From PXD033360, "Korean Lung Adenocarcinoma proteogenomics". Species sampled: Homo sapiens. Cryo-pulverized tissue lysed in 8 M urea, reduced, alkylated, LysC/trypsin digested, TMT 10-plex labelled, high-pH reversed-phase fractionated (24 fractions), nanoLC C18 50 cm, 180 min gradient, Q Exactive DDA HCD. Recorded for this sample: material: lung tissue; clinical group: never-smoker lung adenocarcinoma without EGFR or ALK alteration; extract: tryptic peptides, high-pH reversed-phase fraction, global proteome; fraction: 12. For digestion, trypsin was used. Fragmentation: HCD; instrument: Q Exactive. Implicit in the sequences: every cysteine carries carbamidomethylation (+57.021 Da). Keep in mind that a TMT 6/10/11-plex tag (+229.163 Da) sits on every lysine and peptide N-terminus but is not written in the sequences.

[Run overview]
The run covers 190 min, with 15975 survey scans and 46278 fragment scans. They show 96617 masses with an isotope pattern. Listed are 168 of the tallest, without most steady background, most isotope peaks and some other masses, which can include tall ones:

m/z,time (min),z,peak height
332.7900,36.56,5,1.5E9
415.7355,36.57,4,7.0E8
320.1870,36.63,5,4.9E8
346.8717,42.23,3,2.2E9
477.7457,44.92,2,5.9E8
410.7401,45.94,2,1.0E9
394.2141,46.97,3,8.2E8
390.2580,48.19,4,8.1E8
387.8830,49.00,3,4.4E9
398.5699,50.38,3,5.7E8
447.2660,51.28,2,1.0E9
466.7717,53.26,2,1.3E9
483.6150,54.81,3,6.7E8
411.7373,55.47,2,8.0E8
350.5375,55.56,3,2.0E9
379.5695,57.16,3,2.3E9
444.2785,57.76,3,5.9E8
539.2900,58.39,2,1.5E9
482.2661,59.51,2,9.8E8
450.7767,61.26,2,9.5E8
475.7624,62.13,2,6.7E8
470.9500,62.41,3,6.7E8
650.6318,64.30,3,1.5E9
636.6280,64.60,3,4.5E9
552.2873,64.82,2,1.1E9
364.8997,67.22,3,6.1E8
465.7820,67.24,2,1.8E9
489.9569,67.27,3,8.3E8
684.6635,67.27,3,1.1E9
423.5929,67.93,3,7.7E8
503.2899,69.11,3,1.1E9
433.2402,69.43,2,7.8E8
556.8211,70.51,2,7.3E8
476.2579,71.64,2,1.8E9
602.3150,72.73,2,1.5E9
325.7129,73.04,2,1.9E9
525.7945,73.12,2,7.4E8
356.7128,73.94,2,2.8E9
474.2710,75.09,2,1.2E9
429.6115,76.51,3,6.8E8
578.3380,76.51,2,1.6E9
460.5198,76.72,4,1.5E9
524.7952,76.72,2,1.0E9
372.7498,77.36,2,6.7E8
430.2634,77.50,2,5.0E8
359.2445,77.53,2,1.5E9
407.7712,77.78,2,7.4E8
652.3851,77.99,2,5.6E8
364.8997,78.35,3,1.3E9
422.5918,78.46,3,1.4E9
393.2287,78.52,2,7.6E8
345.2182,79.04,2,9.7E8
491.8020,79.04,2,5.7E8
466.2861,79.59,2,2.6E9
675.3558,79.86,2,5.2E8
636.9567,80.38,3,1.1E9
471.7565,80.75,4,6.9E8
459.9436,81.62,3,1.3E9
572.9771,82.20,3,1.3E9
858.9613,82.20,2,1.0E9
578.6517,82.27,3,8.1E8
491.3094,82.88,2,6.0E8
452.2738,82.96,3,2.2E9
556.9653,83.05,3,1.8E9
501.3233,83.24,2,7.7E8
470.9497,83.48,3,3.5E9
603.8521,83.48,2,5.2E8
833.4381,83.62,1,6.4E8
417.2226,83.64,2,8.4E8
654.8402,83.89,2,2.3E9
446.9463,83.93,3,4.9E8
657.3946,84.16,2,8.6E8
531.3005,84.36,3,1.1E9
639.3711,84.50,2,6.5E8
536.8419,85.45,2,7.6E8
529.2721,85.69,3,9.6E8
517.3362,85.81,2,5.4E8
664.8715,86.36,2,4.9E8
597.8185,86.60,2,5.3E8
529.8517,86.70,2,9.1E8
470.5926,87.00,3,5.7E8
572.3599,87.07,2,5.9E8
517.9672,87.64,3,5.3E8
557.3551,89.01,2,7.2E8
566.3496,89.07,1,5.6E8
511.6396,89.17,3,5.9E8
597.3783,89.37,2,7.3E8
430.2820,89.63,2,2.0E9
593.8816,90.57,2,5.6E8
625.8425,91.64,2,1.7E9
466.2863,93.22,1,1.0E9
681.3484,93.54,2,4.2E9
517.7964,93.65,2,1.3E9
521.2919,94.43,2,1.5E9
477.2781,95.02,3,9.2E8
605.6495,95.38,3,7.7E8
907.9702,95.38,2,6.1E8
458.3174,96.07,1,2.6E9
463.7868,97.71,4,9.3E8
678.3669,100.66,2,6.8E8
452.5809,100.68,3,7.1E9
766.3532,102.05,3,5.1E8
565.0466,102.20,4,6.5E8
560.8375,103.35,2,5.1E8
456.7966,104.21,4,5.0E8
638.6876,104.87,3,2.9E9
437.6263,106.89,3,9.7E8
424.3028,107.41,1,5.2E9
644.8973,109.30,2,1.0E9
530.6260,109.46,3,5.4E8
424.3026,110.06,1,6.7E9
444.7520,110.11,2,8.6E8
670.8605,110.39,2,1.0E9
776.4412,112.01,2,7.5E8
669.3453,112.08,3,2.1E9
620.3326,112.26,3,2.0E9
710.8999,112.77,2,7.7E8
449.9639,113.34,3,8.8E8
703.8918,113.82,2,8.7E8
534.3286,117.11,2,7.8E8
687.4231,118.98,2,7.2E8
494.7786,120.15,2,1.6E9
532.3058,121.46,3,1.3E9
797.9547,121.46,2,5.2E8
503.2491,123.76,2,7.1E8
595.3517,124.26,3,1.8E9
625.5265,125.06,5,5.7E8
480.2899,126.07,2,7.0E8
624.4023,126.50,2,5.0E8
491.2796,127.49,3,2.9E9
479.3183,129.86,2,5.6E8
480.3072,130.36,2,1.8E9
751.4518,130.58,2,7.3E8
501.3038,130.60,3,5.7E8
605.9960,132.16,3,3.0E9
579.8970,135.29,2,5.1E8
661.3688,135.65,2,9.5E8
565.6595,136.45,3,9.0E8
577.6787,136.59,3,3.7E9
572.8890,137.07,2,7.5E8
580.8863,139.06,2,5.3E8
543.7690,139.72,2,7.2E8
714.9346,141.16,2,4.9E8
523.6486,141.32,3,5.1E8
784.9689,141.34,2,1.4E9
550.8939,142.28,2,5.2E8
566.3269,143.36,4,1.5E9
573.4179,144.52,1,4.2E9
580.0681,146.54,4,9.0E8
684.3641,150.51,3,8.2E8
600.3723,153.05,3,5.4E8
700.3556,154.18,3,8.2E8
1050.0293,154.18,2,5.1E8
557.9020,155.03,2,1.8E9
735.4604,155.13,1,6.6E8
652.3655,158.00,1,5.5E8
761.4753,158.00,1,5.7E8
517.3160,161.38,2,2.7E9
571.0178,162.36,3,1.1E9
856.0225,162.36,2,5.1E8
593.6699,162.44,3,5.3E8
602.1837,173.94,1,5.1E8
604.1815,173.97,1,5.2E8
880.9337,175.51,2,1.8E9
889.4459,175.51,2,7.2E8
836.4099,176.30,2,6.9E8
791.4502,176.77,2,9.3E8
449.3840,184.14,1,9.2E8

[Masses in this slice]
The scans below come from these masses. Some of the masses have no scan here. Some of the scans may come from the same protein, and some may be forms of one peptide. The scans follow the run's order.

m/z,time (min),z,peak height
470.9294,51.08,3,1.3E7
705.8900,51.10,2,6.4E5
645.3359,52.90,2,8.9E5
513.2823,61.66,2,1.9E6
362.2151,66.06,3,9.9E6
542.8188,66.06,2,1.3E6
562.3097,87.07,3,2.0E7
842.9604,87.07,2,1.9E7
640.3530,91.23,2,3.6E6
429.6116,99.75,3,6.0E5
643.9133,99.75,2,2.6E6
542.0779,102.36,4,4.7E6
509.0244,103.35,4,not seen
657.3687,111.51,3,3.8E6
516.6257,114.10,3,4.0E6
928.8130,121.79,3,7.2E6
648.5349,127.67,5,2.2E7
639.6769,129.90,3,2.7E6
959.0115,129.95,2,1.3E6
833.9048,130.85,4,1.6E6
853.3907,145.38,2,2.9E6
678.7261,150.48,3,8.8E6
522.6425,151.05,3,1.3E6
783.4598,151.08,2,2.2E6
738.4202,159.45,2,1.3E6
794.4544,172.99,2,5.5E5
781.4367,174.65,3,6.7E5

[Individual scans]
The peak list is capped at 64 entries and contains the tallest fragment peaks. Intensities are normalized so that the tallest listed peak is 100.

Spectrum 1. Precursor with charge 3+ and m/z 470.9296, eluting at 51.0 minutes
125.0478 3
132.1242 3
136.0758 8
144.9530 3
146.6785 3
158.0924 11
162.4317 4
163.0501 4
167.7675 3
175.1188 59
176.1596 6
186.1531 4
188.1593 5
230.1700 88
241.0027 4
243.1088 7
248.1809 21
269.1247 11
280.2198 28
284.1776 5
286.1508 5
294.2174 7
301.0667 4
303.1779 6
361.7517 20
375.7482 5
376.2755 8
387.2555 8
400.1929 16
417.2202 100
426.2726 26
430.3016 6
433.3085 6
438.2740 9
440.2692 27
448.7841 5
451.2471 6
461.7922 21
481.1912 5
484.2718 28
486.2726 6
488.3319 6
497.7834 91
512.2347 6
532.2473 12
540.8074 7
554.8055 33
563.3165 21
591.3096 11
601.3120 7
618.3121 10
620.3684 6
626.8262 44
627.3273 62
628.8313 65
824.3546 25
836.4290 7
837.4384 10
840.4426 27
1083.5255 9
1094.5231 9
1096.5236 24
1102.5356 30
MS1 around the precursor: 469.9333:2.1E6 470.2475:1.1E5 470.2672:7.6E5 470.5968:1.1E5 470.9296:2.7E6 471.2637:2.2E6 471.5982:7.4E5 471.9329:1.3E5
Putative peptide: KYEDNQR (confidence 99%)
Protein: Laminin subunit beta-1 (LAMB1, P07942)
Annotated peaks: y1 at 175.1188, y2 at 303.1779, y3 at 417.2202, y4 at 532.2473, y6 at 824.3546, b1²⁺ at 294.2174, b2²⁺ at 375.7482, b3²⁺ at 440.2692, b4²⁺ at 497.7834, b5²⁺ at 554.8055, y1-NH3 at 158.0924, y2-NH3 at 286.1508, y3-NH3 at 400.1929, imm Y at 136.0758, cleaved tag at 230.1700

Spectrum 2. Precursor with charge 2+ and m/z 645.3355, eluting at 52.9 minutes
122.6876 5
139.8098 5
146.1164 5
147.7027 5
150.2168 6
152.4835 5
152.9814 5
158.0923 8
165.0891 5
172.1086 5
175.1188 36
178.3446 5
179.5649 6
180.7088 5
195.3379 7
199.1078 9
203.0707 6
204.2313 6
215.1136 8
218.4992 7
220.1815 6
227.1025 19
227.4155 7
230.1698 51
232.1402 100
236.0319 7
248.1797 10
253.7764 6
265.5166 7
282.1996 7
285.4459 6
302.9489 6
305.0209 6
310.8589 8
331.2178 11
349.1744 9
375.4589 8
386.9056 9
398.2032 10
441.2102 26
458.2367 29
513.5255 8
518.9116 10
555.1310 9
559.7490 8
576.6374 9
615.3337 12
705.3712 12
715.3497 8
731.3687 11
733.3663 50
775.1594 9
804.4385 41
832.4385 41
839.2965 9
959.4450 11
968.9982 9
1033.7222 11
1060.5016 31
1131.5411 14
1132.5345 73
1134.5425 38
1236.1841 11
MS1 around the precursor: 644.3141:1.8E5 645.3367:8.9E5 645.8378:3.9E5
Putative peptide: TGNGSSVPEGR (confidence 80%); none of these (confidence 20%)
Protein: Isoform 6 of Calcium/calmodulin-dependent protein kinase type II subunit gamma (CAMK2G, Q13555-6) (or a close relative), if the peptide is right
Annotated peaks: y1 at 175.1188, y2 at 232.1402, y4 at 458.2367, y7 at 731.3687, y10 at 959.4450, b1 at 331.2178, b6 at 733.3663, b7 at 832.4385, y1-NH3 at 158.0923, y2-NH3 at 215.1136, y4-NH3 at 441.2102, b6-H2O at 715.3497, a6 at 705.3712, a7 at 804.4385, cleaved tag at 230.1698

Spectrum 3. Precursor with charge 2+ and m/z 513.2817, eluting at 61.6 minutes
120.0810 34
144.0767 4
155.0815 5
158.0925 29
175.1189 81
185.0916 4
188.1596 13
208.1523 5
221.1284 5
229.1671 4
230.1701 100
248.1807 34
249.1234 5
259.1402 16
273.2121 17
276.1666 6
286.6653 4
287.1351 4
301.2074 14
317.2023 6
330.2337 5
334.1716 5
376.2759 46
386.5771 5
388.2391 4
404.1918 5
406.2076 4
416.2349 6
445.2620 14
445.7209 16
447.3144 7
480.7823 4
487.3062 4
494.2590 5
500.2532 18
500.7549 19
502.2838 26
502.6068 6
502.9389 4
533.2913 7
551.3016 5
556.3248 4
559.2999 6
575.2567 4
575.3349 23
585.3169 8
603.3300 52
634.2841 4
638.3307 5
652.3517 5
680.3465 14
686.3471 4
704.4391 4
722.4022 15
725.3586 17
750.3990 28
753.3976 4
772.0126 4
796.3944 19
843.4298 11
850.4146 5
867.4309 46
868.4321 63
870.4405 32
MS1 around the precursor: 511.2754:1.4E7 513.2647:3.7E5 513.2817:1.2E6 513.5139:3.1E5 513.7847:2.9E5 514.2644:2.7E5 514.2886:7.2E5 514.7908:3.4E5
Putative peptide: SASQFTR (confidence 98%)
Protein: G-protein coupled receptor-associated sorting protein 1 (GPRASP1, Q5JY77) (or a close relative)
Annotated peaks: y1 at 175.1189, y2 at 276.1666, y5 at 638.3307, b1 at 317.2023, b2 at 388.2391, b4 at 603.3300, b5 at 750.3990, y1-NH3 at 158.0925, y2-NH3 at 259.1402, y3-NH3 at 406.2076, b4-H2O at 585.3169, a4 at 575.3349, a5 at 722.4022, int(ASQ) at 287.1351, imm F at 120.0810, cleaved tag at 230.1701

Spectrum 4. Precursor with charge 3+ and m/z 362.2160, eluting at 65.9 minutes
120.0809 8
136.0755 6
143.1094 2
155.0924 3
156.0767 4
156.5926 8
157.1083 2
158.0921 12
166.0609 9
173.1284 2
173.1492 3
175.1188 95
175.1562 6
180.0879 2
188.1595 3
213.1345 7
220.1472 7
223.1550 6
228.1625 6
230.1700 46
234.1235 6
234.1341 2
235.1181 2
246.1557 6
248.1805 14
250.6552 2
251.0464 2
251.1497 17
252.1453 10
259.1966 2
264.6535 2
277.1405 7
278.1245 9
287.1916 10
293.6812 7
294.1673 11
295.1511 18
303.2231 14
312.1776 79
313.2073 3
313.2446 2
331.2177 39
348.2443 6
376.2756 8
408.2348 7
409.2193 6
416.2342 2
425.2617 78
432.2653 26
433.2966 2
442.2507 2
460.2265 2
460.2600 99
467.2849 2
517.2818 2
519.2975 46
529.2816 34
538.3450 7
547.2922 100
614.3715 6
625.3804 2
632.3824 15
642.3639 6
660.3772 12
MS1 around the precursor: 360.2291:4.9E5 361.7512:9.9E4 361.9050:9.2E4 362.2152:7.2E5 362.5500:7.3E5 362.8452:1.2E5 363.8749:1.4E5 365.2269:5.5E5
Putative peptide: TESIIHR (confidence 99%)
Protein: Pigment epithelium-derived factor (SERPINF1, P36955)
Annotated peaks: y1 at 175.1188, y2 at 312.1776, y2²⁺ at 156.5926, y3 at 425.2617, y3²⁺ at 213.1345, y4 at 538.3450, y5 at 625.3804, y6³⁺ at 252.1453, b1 at 331.2177, b2 at 460.2600, b3 at 547.2922, b4 at 660.3772, y1-H2O at 157.1083, y1-NH3 at 158.0921, y2-H2O at 294.1673, y2-NH3 at 295.1511, y3-NH3 at 408.2348, b2-H2O at 442.2507, b3-H2O at 529.2816, b4-H2O at 642.3639, a1 at 303.2231, a2 at 432.2653, a3 at 519.2975, a4 at 632.3824, int(IH-CO) at 223.1550, int(IH) at 251.1497, cleaved tag at 230.1700

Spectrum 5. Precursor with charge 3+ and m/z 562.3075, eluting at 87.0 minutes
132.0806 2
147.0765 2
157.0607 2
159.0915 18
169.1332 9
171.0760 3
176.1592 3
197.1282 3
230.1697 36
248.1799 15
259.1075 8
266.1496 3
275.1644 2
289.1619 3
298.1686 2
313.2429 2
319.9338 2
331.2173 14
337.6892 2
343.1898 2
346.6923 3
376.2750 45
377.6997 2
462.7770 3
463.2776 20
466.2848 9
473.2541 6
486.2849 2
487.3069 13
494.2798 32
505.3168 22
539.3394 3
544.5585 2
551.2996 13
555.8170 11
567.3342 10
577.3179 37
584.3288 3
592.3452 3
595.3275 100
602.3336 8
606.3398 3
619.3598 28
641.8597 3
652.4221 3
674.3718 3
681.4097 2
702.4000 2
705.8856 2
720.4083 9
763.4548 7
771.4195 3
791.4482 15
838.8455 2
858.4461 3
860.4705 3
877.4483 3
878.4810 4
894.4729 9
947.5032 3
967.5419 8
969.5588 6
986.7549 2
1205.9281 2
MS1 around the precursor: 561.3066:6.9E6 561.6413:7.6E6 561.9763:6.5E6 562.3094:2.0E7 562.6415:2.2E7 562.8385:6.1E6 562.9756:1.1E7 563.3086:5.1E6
Putative peptide: TYTPVSSTNEK (confidence 99%)
Protein: Alpha-2-macroglobulin (A2M, P01023)
Annotated peaks: y1 at 376.2750, y2 at 505.3168, y3 at 619.3598, y4 at 720.4083, y6 at 894.4729, b1 at 331.2173, b2 at 494.2798, b3 at 595.3275, b5 at 791.4482, b6 at 878.4810, y2-H2O at 487.3069, y3-NH3 at 602.3336, y4-H2O at 702.4000, y6-NH3 at 877.4483, b3-H2O at 577.3179, b4-H2O at 674.3718, b6-H2O at 860.4705, b7-H2O at 947.5032, a2 at 466.2848, a3 at 567.3342, a5 at 763.4548, int(PV-CO) at 169.1332, int(PV) at 197.1282, cleaved tag at 230.1697

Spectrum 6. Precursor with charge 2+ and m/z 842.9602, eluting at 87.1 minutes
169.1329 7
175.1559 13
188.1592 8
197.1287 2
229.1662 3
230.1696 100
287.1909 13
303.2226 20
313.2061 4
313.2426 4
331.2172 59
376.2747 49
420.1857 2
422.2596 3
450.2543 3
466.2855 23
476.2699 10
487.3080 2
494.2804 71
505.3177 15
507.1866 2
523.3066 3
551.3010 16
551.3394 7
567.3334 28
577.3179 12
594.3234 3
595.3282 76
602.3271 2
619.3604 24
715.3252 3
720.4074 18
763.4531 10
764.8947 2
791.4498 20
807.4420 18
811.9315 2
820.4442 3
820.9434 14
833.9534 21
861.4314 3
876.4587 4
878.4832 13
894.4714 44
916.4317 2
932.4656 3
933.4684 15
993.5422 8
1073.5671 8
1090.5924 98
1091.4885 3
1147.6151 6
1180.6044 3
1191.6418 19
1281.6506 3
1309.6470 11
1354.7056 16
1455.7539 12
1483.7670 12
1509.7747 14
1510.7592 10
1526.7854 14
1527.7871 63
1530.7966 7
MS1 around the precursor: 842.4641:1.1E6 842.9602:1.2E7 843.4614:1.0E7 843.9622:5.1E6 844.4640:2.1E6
The same neutral mass as scan 5, in a different charge state and at about the same time. The peaks in common include that scan's b3, b5, b6, y1, y2, y3, y4 and y6.
Putative peptide: TYTPVSSTNEK (confidence 99%)
Protein: Alpha-2-macroglobulin (A2M, P01023)
Annotated peaks: y1 at 376.2747, y2 at 505.3177, y3 at 619.3604, y4 at 720.4074, y5 at 807.4420, y6 at 894.4714, y7 at 993.5422, y8 at 1090.5924, y9 at 1191.6418, y10 at 1354.7056, b1 at 331.2172, b2 at 494.2804, b3 at 595.3282, b5 at 791.4498, b6 at 878.4832, b9 at 1180.6044, b10 at 1309.6470, y2-H2O at 487.3080, y6-H2O at 876.4587, y8-NH3 at 1073.5671, b2-H2O at 476.2699, b3-H2O at 577.3179, a1 at 303.2226, a2 at 466.2855, a3 at 567.3334, a5 at 763.4531, a10 at 1281.6506, p-H2O²⁺ at 833.9534, int(PV-CO) at 169.1329, int(PV) at 197.1287, cleaved tag at 230.1696

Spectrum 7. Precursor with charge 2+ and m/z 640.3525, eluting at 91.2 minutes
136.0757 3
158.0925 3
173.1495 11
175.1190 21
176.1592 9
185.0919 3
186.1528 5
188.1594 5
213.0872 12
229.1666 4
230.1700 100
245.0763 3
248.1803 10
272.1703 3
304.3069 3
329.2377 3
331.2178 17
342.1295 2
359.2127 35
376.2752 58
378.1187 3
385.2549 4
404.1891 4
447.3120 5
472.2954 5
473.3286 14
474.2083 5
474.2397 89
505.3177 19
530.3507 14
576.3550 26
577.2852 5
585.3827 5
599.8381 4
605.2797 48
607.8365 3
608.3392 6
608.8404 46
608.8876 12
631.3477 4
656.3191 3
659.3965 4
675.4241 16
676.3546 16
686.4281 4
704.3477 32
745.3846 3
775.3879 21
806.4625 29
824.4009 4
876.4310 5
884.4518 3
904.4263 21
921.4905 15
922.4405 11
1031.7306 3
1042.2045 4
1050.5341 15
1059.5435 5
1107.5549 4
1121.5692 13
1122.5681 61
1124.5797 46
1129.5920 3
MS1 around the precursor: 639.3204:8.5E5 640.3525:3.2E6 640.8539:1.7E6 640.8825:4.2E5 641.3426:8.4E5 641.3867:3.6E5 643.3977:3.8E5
Putative peptide: EDMVAEK (confidence 99%)
Protein: Large ribosomal subunit protein uL16 (RPL10, P27635)
Annotated peaks: y1 at 376.2752, y2 at 505.3177, y3 at 576.3550, y4 at 675.4241, y5 at 806.4625, y6 at 921.4905, b1 at 359.2127, b2 at 474.2397, b3 at 605.2797, b4 at 704.3477, b5 at 775.3879, b6 at 904.4263, a1 at 331.2178, a3 at 577.2852, a4 at 676.3546, a6 at 876.4310, p-H2O²⁺ at 631.3477, cleaved tag at 230.1700

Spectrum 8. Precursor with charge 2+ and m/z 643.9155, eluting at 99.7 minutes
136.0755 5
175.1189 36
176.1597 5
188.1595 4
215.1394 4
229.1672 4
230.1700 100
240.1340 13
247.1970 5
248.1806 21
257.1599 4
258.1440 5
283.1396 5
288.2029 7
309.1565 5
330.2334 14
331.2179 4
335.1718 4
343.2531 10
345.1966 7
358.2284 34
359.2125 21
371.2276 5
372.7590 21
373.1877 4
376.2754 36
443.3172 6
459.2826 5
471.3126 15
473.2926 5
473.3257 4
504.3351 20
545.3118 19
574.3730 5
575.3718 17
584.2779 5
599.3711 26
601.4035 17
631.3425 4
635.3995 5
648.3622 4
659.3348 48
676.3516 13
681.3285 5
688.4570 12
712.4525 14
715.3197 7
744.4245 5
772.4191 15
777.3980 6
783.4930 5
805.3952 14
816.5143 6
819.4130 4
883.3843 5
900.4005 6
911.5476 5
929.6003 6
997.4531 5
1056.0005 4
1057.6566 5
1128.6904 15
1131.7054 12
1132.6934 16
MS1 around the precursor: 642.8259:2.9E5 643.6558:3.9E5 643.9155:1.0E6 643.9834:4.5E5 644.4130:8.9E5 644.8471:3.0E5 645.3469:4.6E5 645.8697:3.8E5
Putative peptide: QIQLAQK (confidence 99%)
Protein: Hepatocyte growth factor-regulated tyrosine kinase substrate (HGS, O14964)
Annotated peaks: y1 at 376.2754, y2 at 504.3351, y3 at 575.3718, y4 at 688.4570, y5 at 816.5143, y6 at 929.6003, b1 at 358.2284, b2 at 471.3126, b3 at 599.3711, b4 at 712.4525, b5 at 783.4930, b6 at 911.5476, a1 at 330.2334, a2 at 443.3172, p-NH3²⁺ at 635.3995, cleaved tag at 230.1700

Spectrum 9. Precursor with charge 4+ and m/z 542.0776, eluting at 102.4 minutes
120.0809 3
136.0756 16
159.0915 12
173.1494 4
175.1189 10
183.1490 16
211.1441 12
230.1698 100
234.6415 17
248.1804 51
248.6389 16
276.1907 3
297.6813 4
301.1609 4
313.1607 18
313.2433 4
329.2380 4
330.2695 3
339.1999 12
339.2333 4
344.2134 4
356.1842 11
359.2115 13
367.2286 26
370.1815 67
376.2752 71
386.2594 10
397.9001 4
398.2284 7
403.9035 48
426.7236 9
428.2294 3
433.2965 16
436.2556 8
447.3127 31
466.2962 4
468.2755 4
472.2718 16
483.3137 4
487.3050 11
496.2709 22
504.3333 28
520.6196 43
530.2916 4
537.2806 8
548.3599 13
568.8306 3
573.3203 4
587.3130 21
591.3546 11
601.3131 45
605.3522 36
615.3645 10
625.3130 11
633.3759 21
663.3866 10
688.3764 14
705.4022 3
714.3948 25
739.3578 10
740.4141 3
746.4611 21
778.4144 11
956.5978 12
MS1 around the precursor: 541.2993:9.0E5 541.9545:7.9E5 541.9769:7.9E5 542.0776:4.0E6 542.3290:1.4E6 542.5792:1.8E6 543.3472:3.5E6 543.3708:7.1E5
Putative peptide: EHENLKPLLEQK (confidence 99%)
Protein: GRIP and coiled-coil domain-containing protein 2 (GCC2, Q8IWJ2)
Annotated peaks: y1 at 376.2752, y2 at 504.3333, y3 at 633.3759, y4 at 746.4611, y6 at 956.5978, b1 at 359.2115, b2 at 496.2709, b2²⁺ at 248.6389, b3 at 625.3130, b3²⁺ at 313.1607, b4 at 739.3578, b4²⁺ at 370.1815, b5²⁺ at 426.7236, b6²⁺ at 605.3522, b6³⁺ at 403.9035, b7³⁺ at 436.2556, y2-NH3 at 487.3050, y3-H2O at 615.3645, a2 at 468.2755, int(PL-CO) at 183.1490, int(PL) at 211.1441, cleaved tag at 230.1698

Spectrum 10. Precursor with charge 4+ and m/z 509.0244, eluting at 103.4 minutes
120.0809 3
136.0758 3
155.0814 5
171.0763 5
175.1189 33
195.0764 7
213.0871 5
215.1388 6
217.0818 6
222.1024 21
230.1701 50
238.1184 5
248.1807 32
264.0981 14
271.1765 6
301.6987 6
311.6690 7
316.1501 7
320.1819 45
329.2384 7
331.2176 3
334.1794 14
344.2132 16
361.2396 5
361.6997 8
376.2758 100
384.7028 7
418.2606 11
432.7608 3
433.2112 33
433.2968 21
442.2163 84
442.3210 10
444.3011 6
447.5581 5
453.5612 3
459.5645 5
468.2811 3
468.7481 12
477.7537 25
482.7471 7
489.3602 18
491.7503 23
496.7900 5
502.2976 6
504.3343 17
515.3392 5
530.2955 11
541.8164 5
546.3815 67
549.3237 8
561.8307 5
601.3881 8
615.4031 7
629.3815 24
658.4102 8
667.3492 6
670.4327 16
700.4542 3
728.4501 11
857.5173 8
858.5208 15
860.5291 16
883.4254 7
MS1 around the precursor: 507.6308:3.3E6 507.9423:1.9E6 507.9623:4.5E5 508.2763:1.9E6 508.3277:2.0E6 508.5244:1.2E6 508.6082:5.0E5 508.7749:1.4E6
Putative peptide: NWHTDVIEM[Oxidation]NGIK picked at isotope +2 (confidence 90%); NWHTDVIEM[Oxidation]N[Deamidated]GIK picked at isotope +1 (confidence 5%)
Deamidation and a 13C precursor both add about 1 Da.
Protein: Active breakpoint cluster region-related protein (ABR, Q12979)
Annotated peaks, taking the likeliest candidate: y1 at 376.2758, y2 at 489.3602, y3 at 546.3815, b1 at 344.2132, b2 at 530.2955, b3 at 667.3492, b3²⁺ at 334.1794, b4²⁺ at 384.7028, b5 at 883.4254, b5²⁺ at 442.2163, b6²⁺ at 491.7503, b5-H2O²⁺ at 433.2112, b6-H2O²⁺ at 482.7471, a2 at 502.2976, int(TD) at 217.0818, int(TDV) at 316.1501, cleaved tag at 230.1701

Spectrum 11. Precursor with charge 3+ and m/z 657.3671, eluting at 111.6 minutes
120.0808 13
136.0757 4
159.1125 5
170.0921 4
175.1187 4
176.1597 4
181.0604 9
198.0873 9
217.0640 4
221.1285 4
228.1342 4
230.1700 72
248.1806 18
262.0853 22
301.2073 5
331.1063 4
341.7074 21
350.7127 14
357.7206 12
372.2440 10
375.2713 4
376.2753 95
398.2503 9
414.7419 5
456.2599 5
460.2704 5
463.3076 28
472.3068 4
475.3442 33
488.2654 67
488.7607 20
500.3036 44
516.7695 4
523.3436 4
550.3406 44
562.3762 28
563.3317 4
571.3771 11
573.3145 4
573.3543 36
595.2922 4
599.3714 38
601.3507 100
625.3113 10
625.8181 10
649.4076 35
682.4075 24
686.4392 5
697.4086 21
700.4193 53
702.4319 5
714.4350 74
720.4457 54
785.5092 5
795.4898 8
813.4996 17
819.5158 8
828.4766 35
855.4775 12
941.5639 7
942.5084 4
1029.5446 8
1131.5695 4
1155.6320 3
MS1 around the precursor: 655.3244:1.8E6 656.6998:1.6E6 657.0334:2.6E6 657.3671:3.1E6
Putative peptide: AAQVTIQSSGTFSSK (confidence 99%)
Protein: Alpha-2-macroglobulin (A2M, P01023)
Annotated peaks: y1 at 376.2753, y2 at 463.3076, y3 at 550.3406, y4 at 697.4086, y6 at 855.4775, y7 at 942.5084, y8 at 1029.5446, b1 at 301.2073, b2 at 372.2440, b3 at 500.3036, b4 at 599.3714, b5 at 700.4193, b6 at 813.4996, b7 at 941.5639, b5-H2O at 682.4075, b6-H2O at 795.4898, a3 at 472.3068, a4 at 571.3771, a6 at 785.5092, imm F at 120.0808, cleaved tag at 230.1700
Another precursor seems to contribute: SGNIINM[Oxidation]SSVASSVK, 3+, precursor 656.70. Ions: y2 at 475.3442, b3 at 488.2654, y3 at 562.3762, b4 at 601.3507, y4 at 649.4076, b5 at 714.4350, y5 at 720.4457, y6 at 819.5158, b6 at 828.4766

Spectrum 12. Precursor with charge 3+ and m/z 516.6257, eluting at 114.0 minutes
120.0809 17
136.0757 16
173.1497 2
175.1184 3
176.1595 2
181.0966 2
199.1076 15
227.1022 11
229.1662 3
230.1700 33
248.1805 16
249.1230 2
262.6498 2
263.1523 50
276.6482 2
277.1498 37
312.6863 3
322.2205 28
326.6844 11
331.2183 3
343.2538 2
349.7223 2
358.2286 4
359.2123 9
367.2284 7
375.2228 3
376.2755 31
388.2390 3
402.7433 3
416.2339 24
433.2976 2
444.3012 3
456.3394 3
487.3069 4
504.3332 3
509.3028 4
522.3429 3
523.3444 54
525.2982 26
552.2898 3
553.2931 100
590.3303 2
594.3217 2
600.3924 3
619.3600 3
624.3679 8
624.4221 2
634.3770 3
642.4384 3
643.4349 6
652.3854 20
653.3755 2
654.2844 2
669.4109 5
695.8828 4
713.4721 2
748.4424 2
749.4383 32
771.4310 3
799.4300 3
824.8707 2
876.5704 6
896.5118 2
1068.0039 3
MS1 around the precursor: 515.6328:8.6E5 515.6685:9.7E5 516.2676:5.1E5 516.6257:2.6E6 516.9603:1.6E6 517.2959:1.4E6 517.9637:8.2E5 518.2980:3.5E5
Putative peptide: EGHVFPEFK (confidence 99%)
Protein: Hepatocyte growth factor-regulated tyrosine kinase substrate (HGS, O14964)
Annotated peaks: y1 at 376.2755, y2 at 523.3444, y3 at 652.3854, y4 at 749.4383, y4²⁺ at 375.2228, y5 at 896.5118, b1 at 359.2123, b2 at 416.2339, b3 at 553.2931, b3²⁺ at 277.1498, b4²⁺ at 326.6844, b5 at 799.4300, y3-H2O at 634.3770, a1 at 331.2183, a2 at 388.2390, a3 at 525.2982, a5 at 771.4310, int(PE-CO) at 199.1076, int(PE) at 227.1022, imm F at 120.0809, cleaved tag at 230.1700

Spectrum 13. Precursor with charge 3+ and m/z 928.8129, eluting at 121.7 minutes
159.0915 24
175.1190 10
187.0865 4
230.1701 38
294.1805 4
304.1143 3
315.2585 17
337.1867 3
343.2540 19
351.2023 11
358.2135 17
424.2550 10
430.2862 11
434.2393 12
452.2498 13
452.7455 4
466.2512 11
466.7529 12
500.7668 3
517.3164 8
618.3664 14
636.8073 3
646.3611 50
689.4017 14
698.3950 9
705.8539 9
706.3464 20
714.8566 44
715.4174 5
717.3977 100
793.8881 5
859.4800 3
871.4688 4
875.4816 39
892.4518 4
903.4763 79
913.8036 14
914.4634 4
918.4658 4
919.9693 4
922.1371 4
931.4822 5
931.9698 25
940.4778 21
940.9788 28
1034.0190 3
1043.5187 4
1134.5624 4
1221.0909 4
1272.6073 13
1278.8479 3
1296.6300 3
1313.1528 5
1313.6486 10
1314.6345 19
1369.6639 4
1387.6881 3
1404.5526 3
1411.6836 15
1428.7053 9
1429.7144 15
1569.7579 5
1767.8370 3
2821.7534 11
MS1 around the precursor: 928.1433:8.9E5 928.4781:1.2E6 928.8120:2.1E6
Putative peptide: ISSEAWPPVGTPPSSESEPVRTSR picked at isotope +2 (confidence 99%)
Protein: Hematopoietic lineage cell-specific protein (HCLS1, P14317)
Annotated peaks: y1 at 175.1190, y5 at 618.3664, y6 at 715.4174, y6²⁺ at 358.2135, y8²⁺ at 466.2512, y13 at 1428.7053, y13²⁺ at 714.8566, y15²⁺ at 793.8881, y18²⁺ at 940.4778, b1 at 343.2540, b2 at 430.2862, b3 at 517.3164, b4 at 646.3611, b5 at 717.3977, b6 at 903.4763, y6-NH3 at 698.3950, y8-NH3 at 914.4634, y9-NH3 at 1043.5187, y12-H2O at 1313.6486, y12-NH3 at 1314.6345, y13-NH3 at 1411.6836, y13-H2O²⁺ at 705.8539, y13-NH3²⁺ at 706.3464, y15-NH3 at 1569.7579, y18-NH3²⁺ at 931.9698, a1 at 315.2585, a5 at 689.4017, a6 at 875.4816, p-H2O³⁺ at 922.1371, int(PPV) at 294.1805, int(SSE) at 304.1143, int(PPVG) at 351.2023, int(PPVGT) at 452.2498, imm W at 159.0915, cleaved tag at 230.1701, y8²⁺ 13C at 466.7529, y18²⁺ 13C at 940.9788, y13 13C at 1429.7144

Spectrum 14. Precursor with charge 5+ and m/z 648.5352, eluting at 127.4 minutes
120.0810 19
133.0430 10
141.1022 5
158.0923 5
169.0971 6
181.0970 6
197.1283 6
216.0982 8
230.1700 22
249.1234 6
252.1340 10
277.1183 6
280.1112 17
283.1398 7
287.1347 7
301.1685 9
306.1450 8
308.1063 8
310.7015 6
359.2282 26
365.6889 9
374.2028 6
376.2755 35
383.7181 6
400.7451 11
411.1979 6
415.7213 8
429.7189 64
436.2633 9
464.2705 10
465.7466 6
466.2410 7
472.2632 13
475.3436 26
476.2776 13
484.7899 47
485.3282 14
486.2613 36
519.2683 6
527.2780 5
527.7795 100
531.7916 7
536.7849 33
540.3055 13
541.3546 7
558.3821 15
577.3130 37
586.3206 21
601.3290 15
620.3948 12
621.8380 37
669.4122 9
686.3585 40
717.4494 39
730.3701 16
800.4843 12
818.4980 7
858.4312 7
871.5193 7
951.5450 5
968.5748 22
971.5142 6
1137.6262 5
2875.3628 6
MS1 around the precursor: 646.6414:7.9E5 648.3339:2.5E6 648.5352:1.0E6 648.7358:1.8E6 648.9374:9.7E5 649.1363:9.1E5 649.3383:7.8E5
Putative peptide: AYHEQLTVAEITNACFEPANQM[Oxidation]VK (confidence 90%)
Protein: Tubulin alpha-1C chain (TUBA1C, Q9BQE3)
Annotated peaks: y1 at 376.2755, y2 at 475.3436, b2 at 464.2705, b3 at 601.3290, b3²⁺ at 301.1685, b4 at 730.3701, b4²⁺ at 365.6889, b5 at 858.4312, b5²⁺ at 429.7189, b6 at 971.5142, b6²⁺ at 486.2613, b7²⁺ at 536.7849, b8²⁺ at 586.3206, b9²⁺ at 621.8380, b10²⁺ at 686.3585, y3-CH4SO at 558.3821, y5-CH4SO at 800.4843, y6-CH4SO at 871.5193, y7-CH4SO at 968.5748, b7-H2O²⁺ at 527.7795, b8-H2O²⁺ at 577.3130, int(PA-CO) at 141.1022, int(PA) at 169.0971, int(TN) at 216.0982, int(FE-CO) at 249.1234, int(FE) at 277.1183, int(CF-CO) at 280.1112, int(PAN) at 283.1398, int(TNA) at 287.1347, int(CF) at 308.1063, int(PANQ) at 411.1979, imm F at 120.0810, imm C(cam) at 133.0430, cleaved tag at 230.1700

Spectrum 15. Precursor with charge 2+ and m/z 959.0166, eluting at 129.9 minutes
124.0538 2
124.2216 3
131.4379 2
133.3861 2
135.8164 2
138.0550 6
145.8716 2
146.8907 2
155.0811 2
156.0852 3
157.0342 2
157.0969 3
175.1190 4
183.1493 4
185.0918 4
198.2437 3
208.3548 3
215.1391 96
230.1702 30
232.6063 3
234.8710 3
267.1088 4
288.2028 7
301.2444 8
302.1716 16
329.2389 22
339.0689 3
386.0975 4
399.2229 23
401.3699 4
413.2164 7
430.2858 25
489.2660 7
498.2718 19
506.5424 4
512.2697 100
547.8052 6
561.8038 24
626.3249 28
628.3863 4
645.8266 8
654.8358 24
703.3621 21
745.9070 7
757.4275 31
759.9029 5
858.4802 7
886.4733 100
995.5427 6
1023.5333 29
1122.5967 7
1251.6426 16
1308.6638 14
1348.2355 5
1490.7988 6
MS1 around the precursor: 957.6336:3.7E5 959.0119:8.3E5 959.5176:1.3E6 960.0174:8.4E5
Putative peptide: VTPTEEHVEGPLPSPV (confidence 90%)
Protein: Na(+)/H(+) exchange regulatory cofactor NHE-RF2 (NHERF2, Q15599)
Annotated peaks: y2 at 215.1391, y3 at 302.1716, y4 at 399.2229, b1 at 329.2389, b2 at 430.2858, b4 at 628.3863, b5 at 757.4275, b6 at 886.4733, b7 at 1023.5333, b8 at 1122.5967, b8²⁺ at 561.8038, b9 at 1251.6426, b9²⁺ at 626.3249, b10 at 1308.6638, b10²⁺ at 654.8358, b11²⁺ at 703.3621, b12²⁺ at 759.9029, b10-H2O²⁺ at 645.8266, a1 at 301.2444, a6 at 858.4802, a7 at 995.5427, int(GP) at 155.0811, int(PS-CO) at 157.0969, int(PS) at 185.0918, int(EH) at 267.1088, cleaved tag at 230.1702

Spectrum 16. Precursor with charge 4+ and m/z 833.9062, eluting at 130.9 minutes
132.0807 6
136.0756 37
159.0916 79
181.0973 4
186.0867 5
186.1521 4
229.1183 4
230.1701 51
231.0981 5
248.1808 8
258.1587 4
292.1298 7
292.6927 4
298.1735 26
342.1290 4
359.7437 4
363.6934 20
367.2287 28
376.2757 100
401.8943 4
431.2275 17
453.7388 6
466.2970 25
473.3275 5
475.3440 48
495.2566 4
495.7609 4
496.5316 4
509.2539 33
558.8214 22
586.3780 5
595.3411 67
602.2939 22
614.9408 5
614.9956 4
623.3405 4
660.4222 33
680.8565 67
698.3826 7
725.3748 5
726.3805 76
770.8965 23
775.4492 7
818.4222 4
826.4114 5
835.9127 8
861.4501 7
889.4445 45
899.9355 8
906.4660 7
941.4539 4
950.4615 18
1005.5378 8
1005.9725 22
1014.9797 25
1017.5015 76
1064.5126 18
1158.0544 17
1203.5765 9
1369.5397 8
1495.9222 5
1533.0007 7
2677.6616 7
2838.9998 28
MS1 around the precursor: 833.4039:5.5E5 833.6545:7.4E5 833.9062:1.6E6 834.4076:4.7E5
Putative peptide: HVEMYQWVETEESREYTEDGQVK picked at isotope +2 (confidence 99%)
Protein: Transmembrane protein 43 (TMEM43, Q9BTV4)
Annotated peaks: y1 at 376.2757, y2 at 475.3440, y4 at 660.4222, y5 at 775.4492, y7 at 1005.5378, y11²⁺ at 770.8965, y13²⁺ at 899.9355, y14²⁺ at 950.4615, y15²⁺ at 1014.9797, y16²⁺ at 1064.5126, b1 at 367.2287, b2 at 466.2970, b3 at 595.3411, b3²⁺ at 298.1735, b4 at 726.3805, b4²⁺ at 363.6934, b5 at 889.4445, b6 at 1017.5015, b6²⁺ at 509.2539, b7 at 1203.5765, b7²⁺ at 602.2939, y3-NH3 at 586.3780, y12-H2O²⁺ at 826.4114, y14-H2O²⁺ at 941.4539, y15-H2O²⁺ at 1005.9725, a4 at 698.3826, a5 at 861.4501, int(GQ) at 186.0867, int(VE) at 229.1183, int(ET) at 231.0981, int(YQ) at 292.1298, imm Y at 136.0756, imm W at 159.0916, cleaved tag at 230.1701

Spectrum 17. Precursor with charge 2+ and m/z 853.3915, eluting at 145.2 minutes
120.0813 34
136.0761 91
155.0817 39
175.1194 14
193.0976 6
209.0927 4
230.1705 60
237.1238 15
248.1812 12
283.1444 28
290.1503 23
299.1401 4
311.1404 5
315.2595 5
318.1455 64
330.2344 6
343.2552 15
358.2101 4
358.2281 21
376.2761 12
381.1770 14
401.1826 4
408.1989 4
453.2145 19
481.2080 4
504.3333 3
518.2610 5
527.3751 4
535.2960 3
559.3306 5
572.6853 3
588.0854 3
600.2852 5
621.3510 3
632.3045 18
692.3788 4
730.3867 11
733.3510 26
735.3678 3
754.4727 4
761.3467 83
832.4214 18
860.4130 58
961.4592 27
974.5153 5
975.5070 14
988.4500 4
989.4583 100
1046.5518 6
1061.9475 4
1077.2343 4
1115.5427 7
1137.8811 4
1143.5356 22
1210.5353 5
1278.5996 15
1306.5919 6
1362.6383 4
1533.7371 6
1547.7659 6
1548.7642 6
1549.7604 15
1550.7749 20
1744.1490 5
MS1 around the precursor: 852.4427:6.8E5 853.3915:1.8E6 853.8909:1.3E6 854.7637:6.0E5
Putative peptide: QCNEVEPGYYFA (confidence 99%)
Protein: Laminin subunit beta-1 (LAMB1, P07942)
Annotated peaks: y2 at 237.1238, b1 at 358.2281, b2 at 518.2610, b3 at 632.3045, b4 at 761.3467, b5 at 860.4130, b6 at 989.4583, b8 at 1143.5356, b9 at 1306.5919, a1 at 330.2344, a4 at 733.3510, a5 at 832.4214, a6 at 961.4592, a8 at 1115.5427, a9 at 1278.5996, int(PG) at 155.0817, int(YF-CO) at 283.1444, int(YF) at 311.1404, int(PGY) at 318.1455, int(PGYY) at 481.2080, imm F at 120.0813, imm Y at 136.0761, cleaved tag at 230.1705

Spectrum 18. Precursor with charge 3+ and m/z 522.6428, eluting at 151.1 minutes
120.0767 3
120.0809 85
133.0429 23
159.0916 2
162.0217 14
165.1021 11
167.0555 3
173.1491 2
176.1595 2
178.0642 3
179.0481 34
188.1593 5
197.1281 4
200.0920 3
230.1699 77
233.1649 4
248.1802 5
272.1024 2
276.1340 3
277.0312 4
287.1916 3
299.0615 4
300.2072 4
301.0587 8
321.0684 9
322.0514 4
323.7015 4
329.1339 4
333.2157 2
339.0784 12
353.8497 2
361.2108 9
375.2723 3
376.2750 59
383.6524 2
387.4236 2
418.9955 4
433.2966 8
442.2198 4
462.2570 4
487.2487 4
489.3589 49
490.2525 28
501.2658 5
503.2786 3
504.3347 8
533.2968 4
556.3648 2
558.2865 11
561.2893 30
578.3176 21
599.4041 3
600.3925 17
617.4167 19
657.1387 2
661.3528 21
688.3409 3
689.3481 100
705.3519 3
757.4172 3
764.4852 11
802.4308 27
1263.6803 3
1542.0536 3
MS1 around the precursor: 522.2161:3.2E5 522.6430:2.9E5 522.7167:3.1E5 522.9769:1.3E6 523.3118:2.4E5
Putative peptide: MEAQLFQLK (confidence 99%)
Protein: GRIP and coiled-coil domain-containing protein 2 (GCC2, Q8IWJ2)
Annotated peaks: y1 at 376.2750, y2 at 489.3589, y3 at 617.4167, y4 at 764.4852, b1 at 361.2108, b2 at 490.2525, b3 at 561.2893, b4 at 689.3481, b5 at 802.4308, y3-H2O at 599.4041, y3-NH3 at 600.3925, a1 at 333.2157, a2 at 462.2570, a3 at 533.2968, a4 at 661.3528, int(FQ) at 276.1340, imm F at 120.0809, cleaved tag at 230.1699

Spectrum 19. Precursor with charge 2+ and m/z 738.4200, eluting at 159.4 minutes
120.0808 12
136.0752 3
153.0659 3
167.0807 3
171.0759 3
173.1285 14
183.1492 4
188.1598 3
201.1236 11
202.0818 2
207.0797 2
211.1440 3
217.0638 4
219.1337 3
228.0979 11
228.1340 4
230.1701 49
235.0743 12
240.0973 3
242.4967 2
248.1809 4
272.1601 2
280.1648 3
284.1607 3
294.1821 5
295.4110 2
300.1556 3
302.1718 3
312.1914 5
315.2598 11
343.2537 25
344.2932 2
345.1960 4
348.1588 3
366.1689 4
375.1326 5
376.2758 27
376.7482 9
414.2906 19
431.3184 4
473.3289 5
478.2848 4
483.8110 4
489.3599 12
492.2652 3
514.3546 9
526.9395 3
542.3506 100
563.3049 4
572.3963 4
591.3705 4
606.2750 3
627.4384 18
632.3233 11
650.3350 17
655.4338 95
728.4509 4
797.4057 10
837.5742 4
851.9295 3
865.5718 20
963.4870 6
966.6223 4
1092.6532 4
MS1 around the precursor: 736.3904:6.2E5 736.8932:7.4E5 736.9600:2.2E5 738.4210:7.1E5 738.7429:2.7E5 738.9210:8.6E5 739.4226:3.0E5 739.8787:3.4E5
Putative peptide: IAQLPLTGSM[Oxidation]SI (confidence 99%)
Protein: Pigment epithelium-derived factor (SERPINF1, P36955)
Annotated peaks: y2 at 219.1337, y3 at 366.1689, b1 at 343.2537, b2 at 414.2906, b3 at 542.3506, b4 at 655.4338, b6 at 865.5718, b7 at 966.6223, y2-H2O at 201.1236, y3-CH4SO at 302.1718, y3-H2O at 348.1588, b9-H2O at 1092.6532, a1 at 315.2598, a3 at 514.3546, a4 at 627.4384, a6 at 837.5742, int(LP-CO) at 183.1492, int(SM[Oxidation]-CO) at 207.0797, int(LP) at 211.1440, int(SM[Oxidation]-H2O) at 217.0638, int(SM[Oxidation]) at 235.0743, int(LTG) at 272.1601, int(PLT-H2O) at 294.1821, int(PLT) at 312.1914, cleaved tag at 230.1701

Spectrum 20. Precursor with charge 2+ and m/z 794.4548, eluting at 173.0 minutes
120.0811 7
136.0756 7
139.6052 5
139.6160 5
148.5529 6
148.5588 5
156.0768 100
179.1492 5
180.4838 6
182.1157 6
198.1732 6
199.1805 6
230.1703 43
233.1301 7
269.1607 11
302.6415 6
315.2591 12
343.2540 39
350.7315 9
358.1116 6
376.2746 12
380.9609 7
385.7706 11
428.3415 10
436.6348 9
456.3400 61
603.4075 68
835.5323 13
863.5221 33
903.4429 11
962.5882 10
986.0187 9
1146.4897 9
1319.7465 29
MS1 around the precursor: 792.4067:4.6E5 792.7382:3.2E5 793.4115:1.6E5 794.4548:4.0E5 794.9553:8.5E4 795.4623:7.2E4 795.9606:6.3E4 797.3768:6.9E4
Putative peptide: LIFPYVELDLH (confidence 99%)
Protein: Isocitrate dehydrogenase [NADP] cytoplasmic (IDH1, O75874)
Annotated peaks: y1 at 156.0768, y2 at 269.1607, b1 at 343.2540, b2 at 456.3400, b3 at 603.4075, b5 at 863.5221, b6 at 962.5882, b9 at 1319.7465, a1 at 315.2591, a2 at 428.3415, a5 at 835.5323, imm F at 120.0811, imm Y at 136.0756, cleaved tag at 230.1703

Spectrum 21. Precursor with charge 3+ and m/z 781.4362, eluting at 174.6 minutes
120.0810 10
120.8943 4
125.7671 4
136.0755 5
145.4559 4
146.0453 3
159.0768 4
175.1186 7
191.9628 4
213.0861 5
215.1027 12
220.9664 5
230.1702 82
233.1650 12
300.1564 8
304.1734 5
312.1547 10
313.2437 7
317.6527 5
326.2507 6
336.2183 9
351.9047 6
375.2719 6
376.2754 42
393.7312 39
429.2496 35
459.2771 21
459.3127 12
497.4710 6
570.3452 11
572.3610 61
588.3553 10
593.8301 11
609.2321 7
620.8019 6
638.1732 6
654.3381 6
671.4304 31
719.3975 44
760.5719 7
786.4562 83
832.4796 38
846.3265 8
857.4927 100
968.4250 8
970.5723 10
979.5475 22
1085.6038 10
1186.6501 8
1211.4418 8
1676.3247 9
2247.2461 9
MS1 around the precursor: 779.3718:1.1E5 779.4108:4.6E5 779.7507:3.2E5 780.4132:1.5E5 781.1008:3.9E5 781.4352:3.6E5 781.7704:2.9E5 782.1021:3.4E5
Putative peptide: GATIVDALDTLFIM[Oxidation]EMK (confidence 60%); GATIVDALDTLFIMEM[Oxidation]K (confidence 25%)
Same sequence; the site is what is uncertain.
Protein: Mannosyl-oligosaccharide 1,2-alpha-mannosidase IA (MAN1A1, P33908)
Annotated peaks, taking the likeliest candidate: y1 at 376.2754, b3 at 459.2771, b4 at 572.3610, b5 at 671.4304, b6 at 786.4562, b7 at 857.4927, b8 at 970.5723, b9 at 1085.6038, b10 at 1186.6501, y4-CH4SO at 719.3975, y5-CH4SO at 832.4796, y6-CH4SO at 979.5475, int(VD) at 215.1027, int(DAL) at 300.1564, imm F at 120.0810, cleaved tag at 230.1702

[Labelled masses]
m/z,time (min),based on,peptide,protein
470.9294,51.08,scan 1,KYEDNQR,LAMB1
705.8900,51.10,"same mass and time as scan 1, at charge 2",KYEDNQR,LAMB1
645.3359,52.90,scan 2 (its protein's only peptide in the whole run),TGNGSSVPEGR (uncertain),"CAMK2G (or a close relative), if the peptide is right (rests on one peptide)"
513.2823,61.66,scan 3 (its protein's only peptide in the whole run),SASQFTR,GPRASP1 (or a close relative) (rests on one peptide)
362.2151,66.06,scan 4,TESIIHR,SERPINF1
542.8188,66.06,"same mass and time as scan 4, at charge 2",TESIIHR,SERPINF1
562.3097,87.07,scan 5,TYTPVSSTNEK,A2M
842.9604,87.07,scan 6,TYTPVSSTNEK,A2M
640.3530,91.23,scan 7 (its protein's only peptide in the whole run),EDMVAEK,RPL10 (rests on one peptide)
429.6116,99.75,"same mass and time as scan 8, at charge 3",QIQLAQK,HGS
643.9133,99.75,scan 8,QIQLAQK,HGS
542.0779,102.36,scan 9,EHENLKPLLEQK,GCC2
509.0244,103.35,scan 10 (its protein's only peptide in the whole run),NWHTDVIEM[Oxidation]NGIK picked at isotope +2,ABR (rests on one peptide)
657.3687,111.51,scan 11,AAQVTIQSSGTFSSK,A2M
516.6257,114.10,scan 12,EGHVFPEFK,HGS
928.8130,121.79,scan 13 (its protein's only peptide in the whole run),ISSEAWPPVGTPPSSESEPVRTSR picked at isotope +2,HCLS1 (rests on one peptide)
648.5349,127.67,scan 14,AYHEQLTVAEITNACFEPANQM[Oxidation]VK,TUBA1C
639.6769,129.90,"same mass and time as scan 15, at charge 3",VTPTEEHVEGPLPSPV,NHERF2
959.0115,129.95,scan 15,VTPTEEHVEGPLPSPV,NHERF2
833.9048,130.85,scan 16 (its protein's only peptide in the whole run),HVEMYQWVETEESREYTEDGQVK picked at isotope +2,TMEM43 (rests on one peptide)
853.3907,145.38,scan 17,QCNEVEPGYYFA,LAMB1
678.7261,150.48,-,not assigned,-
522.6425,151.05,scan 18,MEAQLFQLK,GCC2
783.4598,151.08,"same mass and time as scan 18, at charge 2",MEAQLFQLK,GCC2
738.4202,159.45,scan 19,IAQLPLTGSM[Oxidation]SI,SERPINF1
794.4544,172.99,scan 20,LIFPYVELDLH,IDH1
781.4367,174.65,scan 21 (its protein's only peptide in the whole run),GATIVDALDTLFIM[Oxidation]EMK (site uncertain),MAN1A1 (rests on one peptide)

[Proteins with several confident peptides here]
- Scans 1 and 17: 2 peptides of Laminin subunit beta-1 (LAMB1, P07942). These scans cover residues 539-550 and 1746-1752 of its 1786 residues.
- Scans 4 and 19: 2 peptides of Pigment epithelium-derived factor (SERPINF1, P36955). These scans cover residues 100-106 and 263-274 of its 418 residues.
- Scans 5, 6 and 11: 2 peptides of Alpha-2-macroglobulin (A2M, P01023). These scans cover residues 654-664 and 1275-1289 of its 1474 residues.
- Scans 8 and 12: 2 peptides of Hepatocyte growth factor-regulated tyrosine kinase substrate (HGS, O14964). These scans cover residues 138-146 and 507-513 of its 777 residues.
- Scans 9 and 18: 2 peptides of GRIP and coiled-coil domain-containing protein 2 (GCC2, Q8IWJ2). These scans cover residues 905-916 and 1468-1476 of its 1684 residues.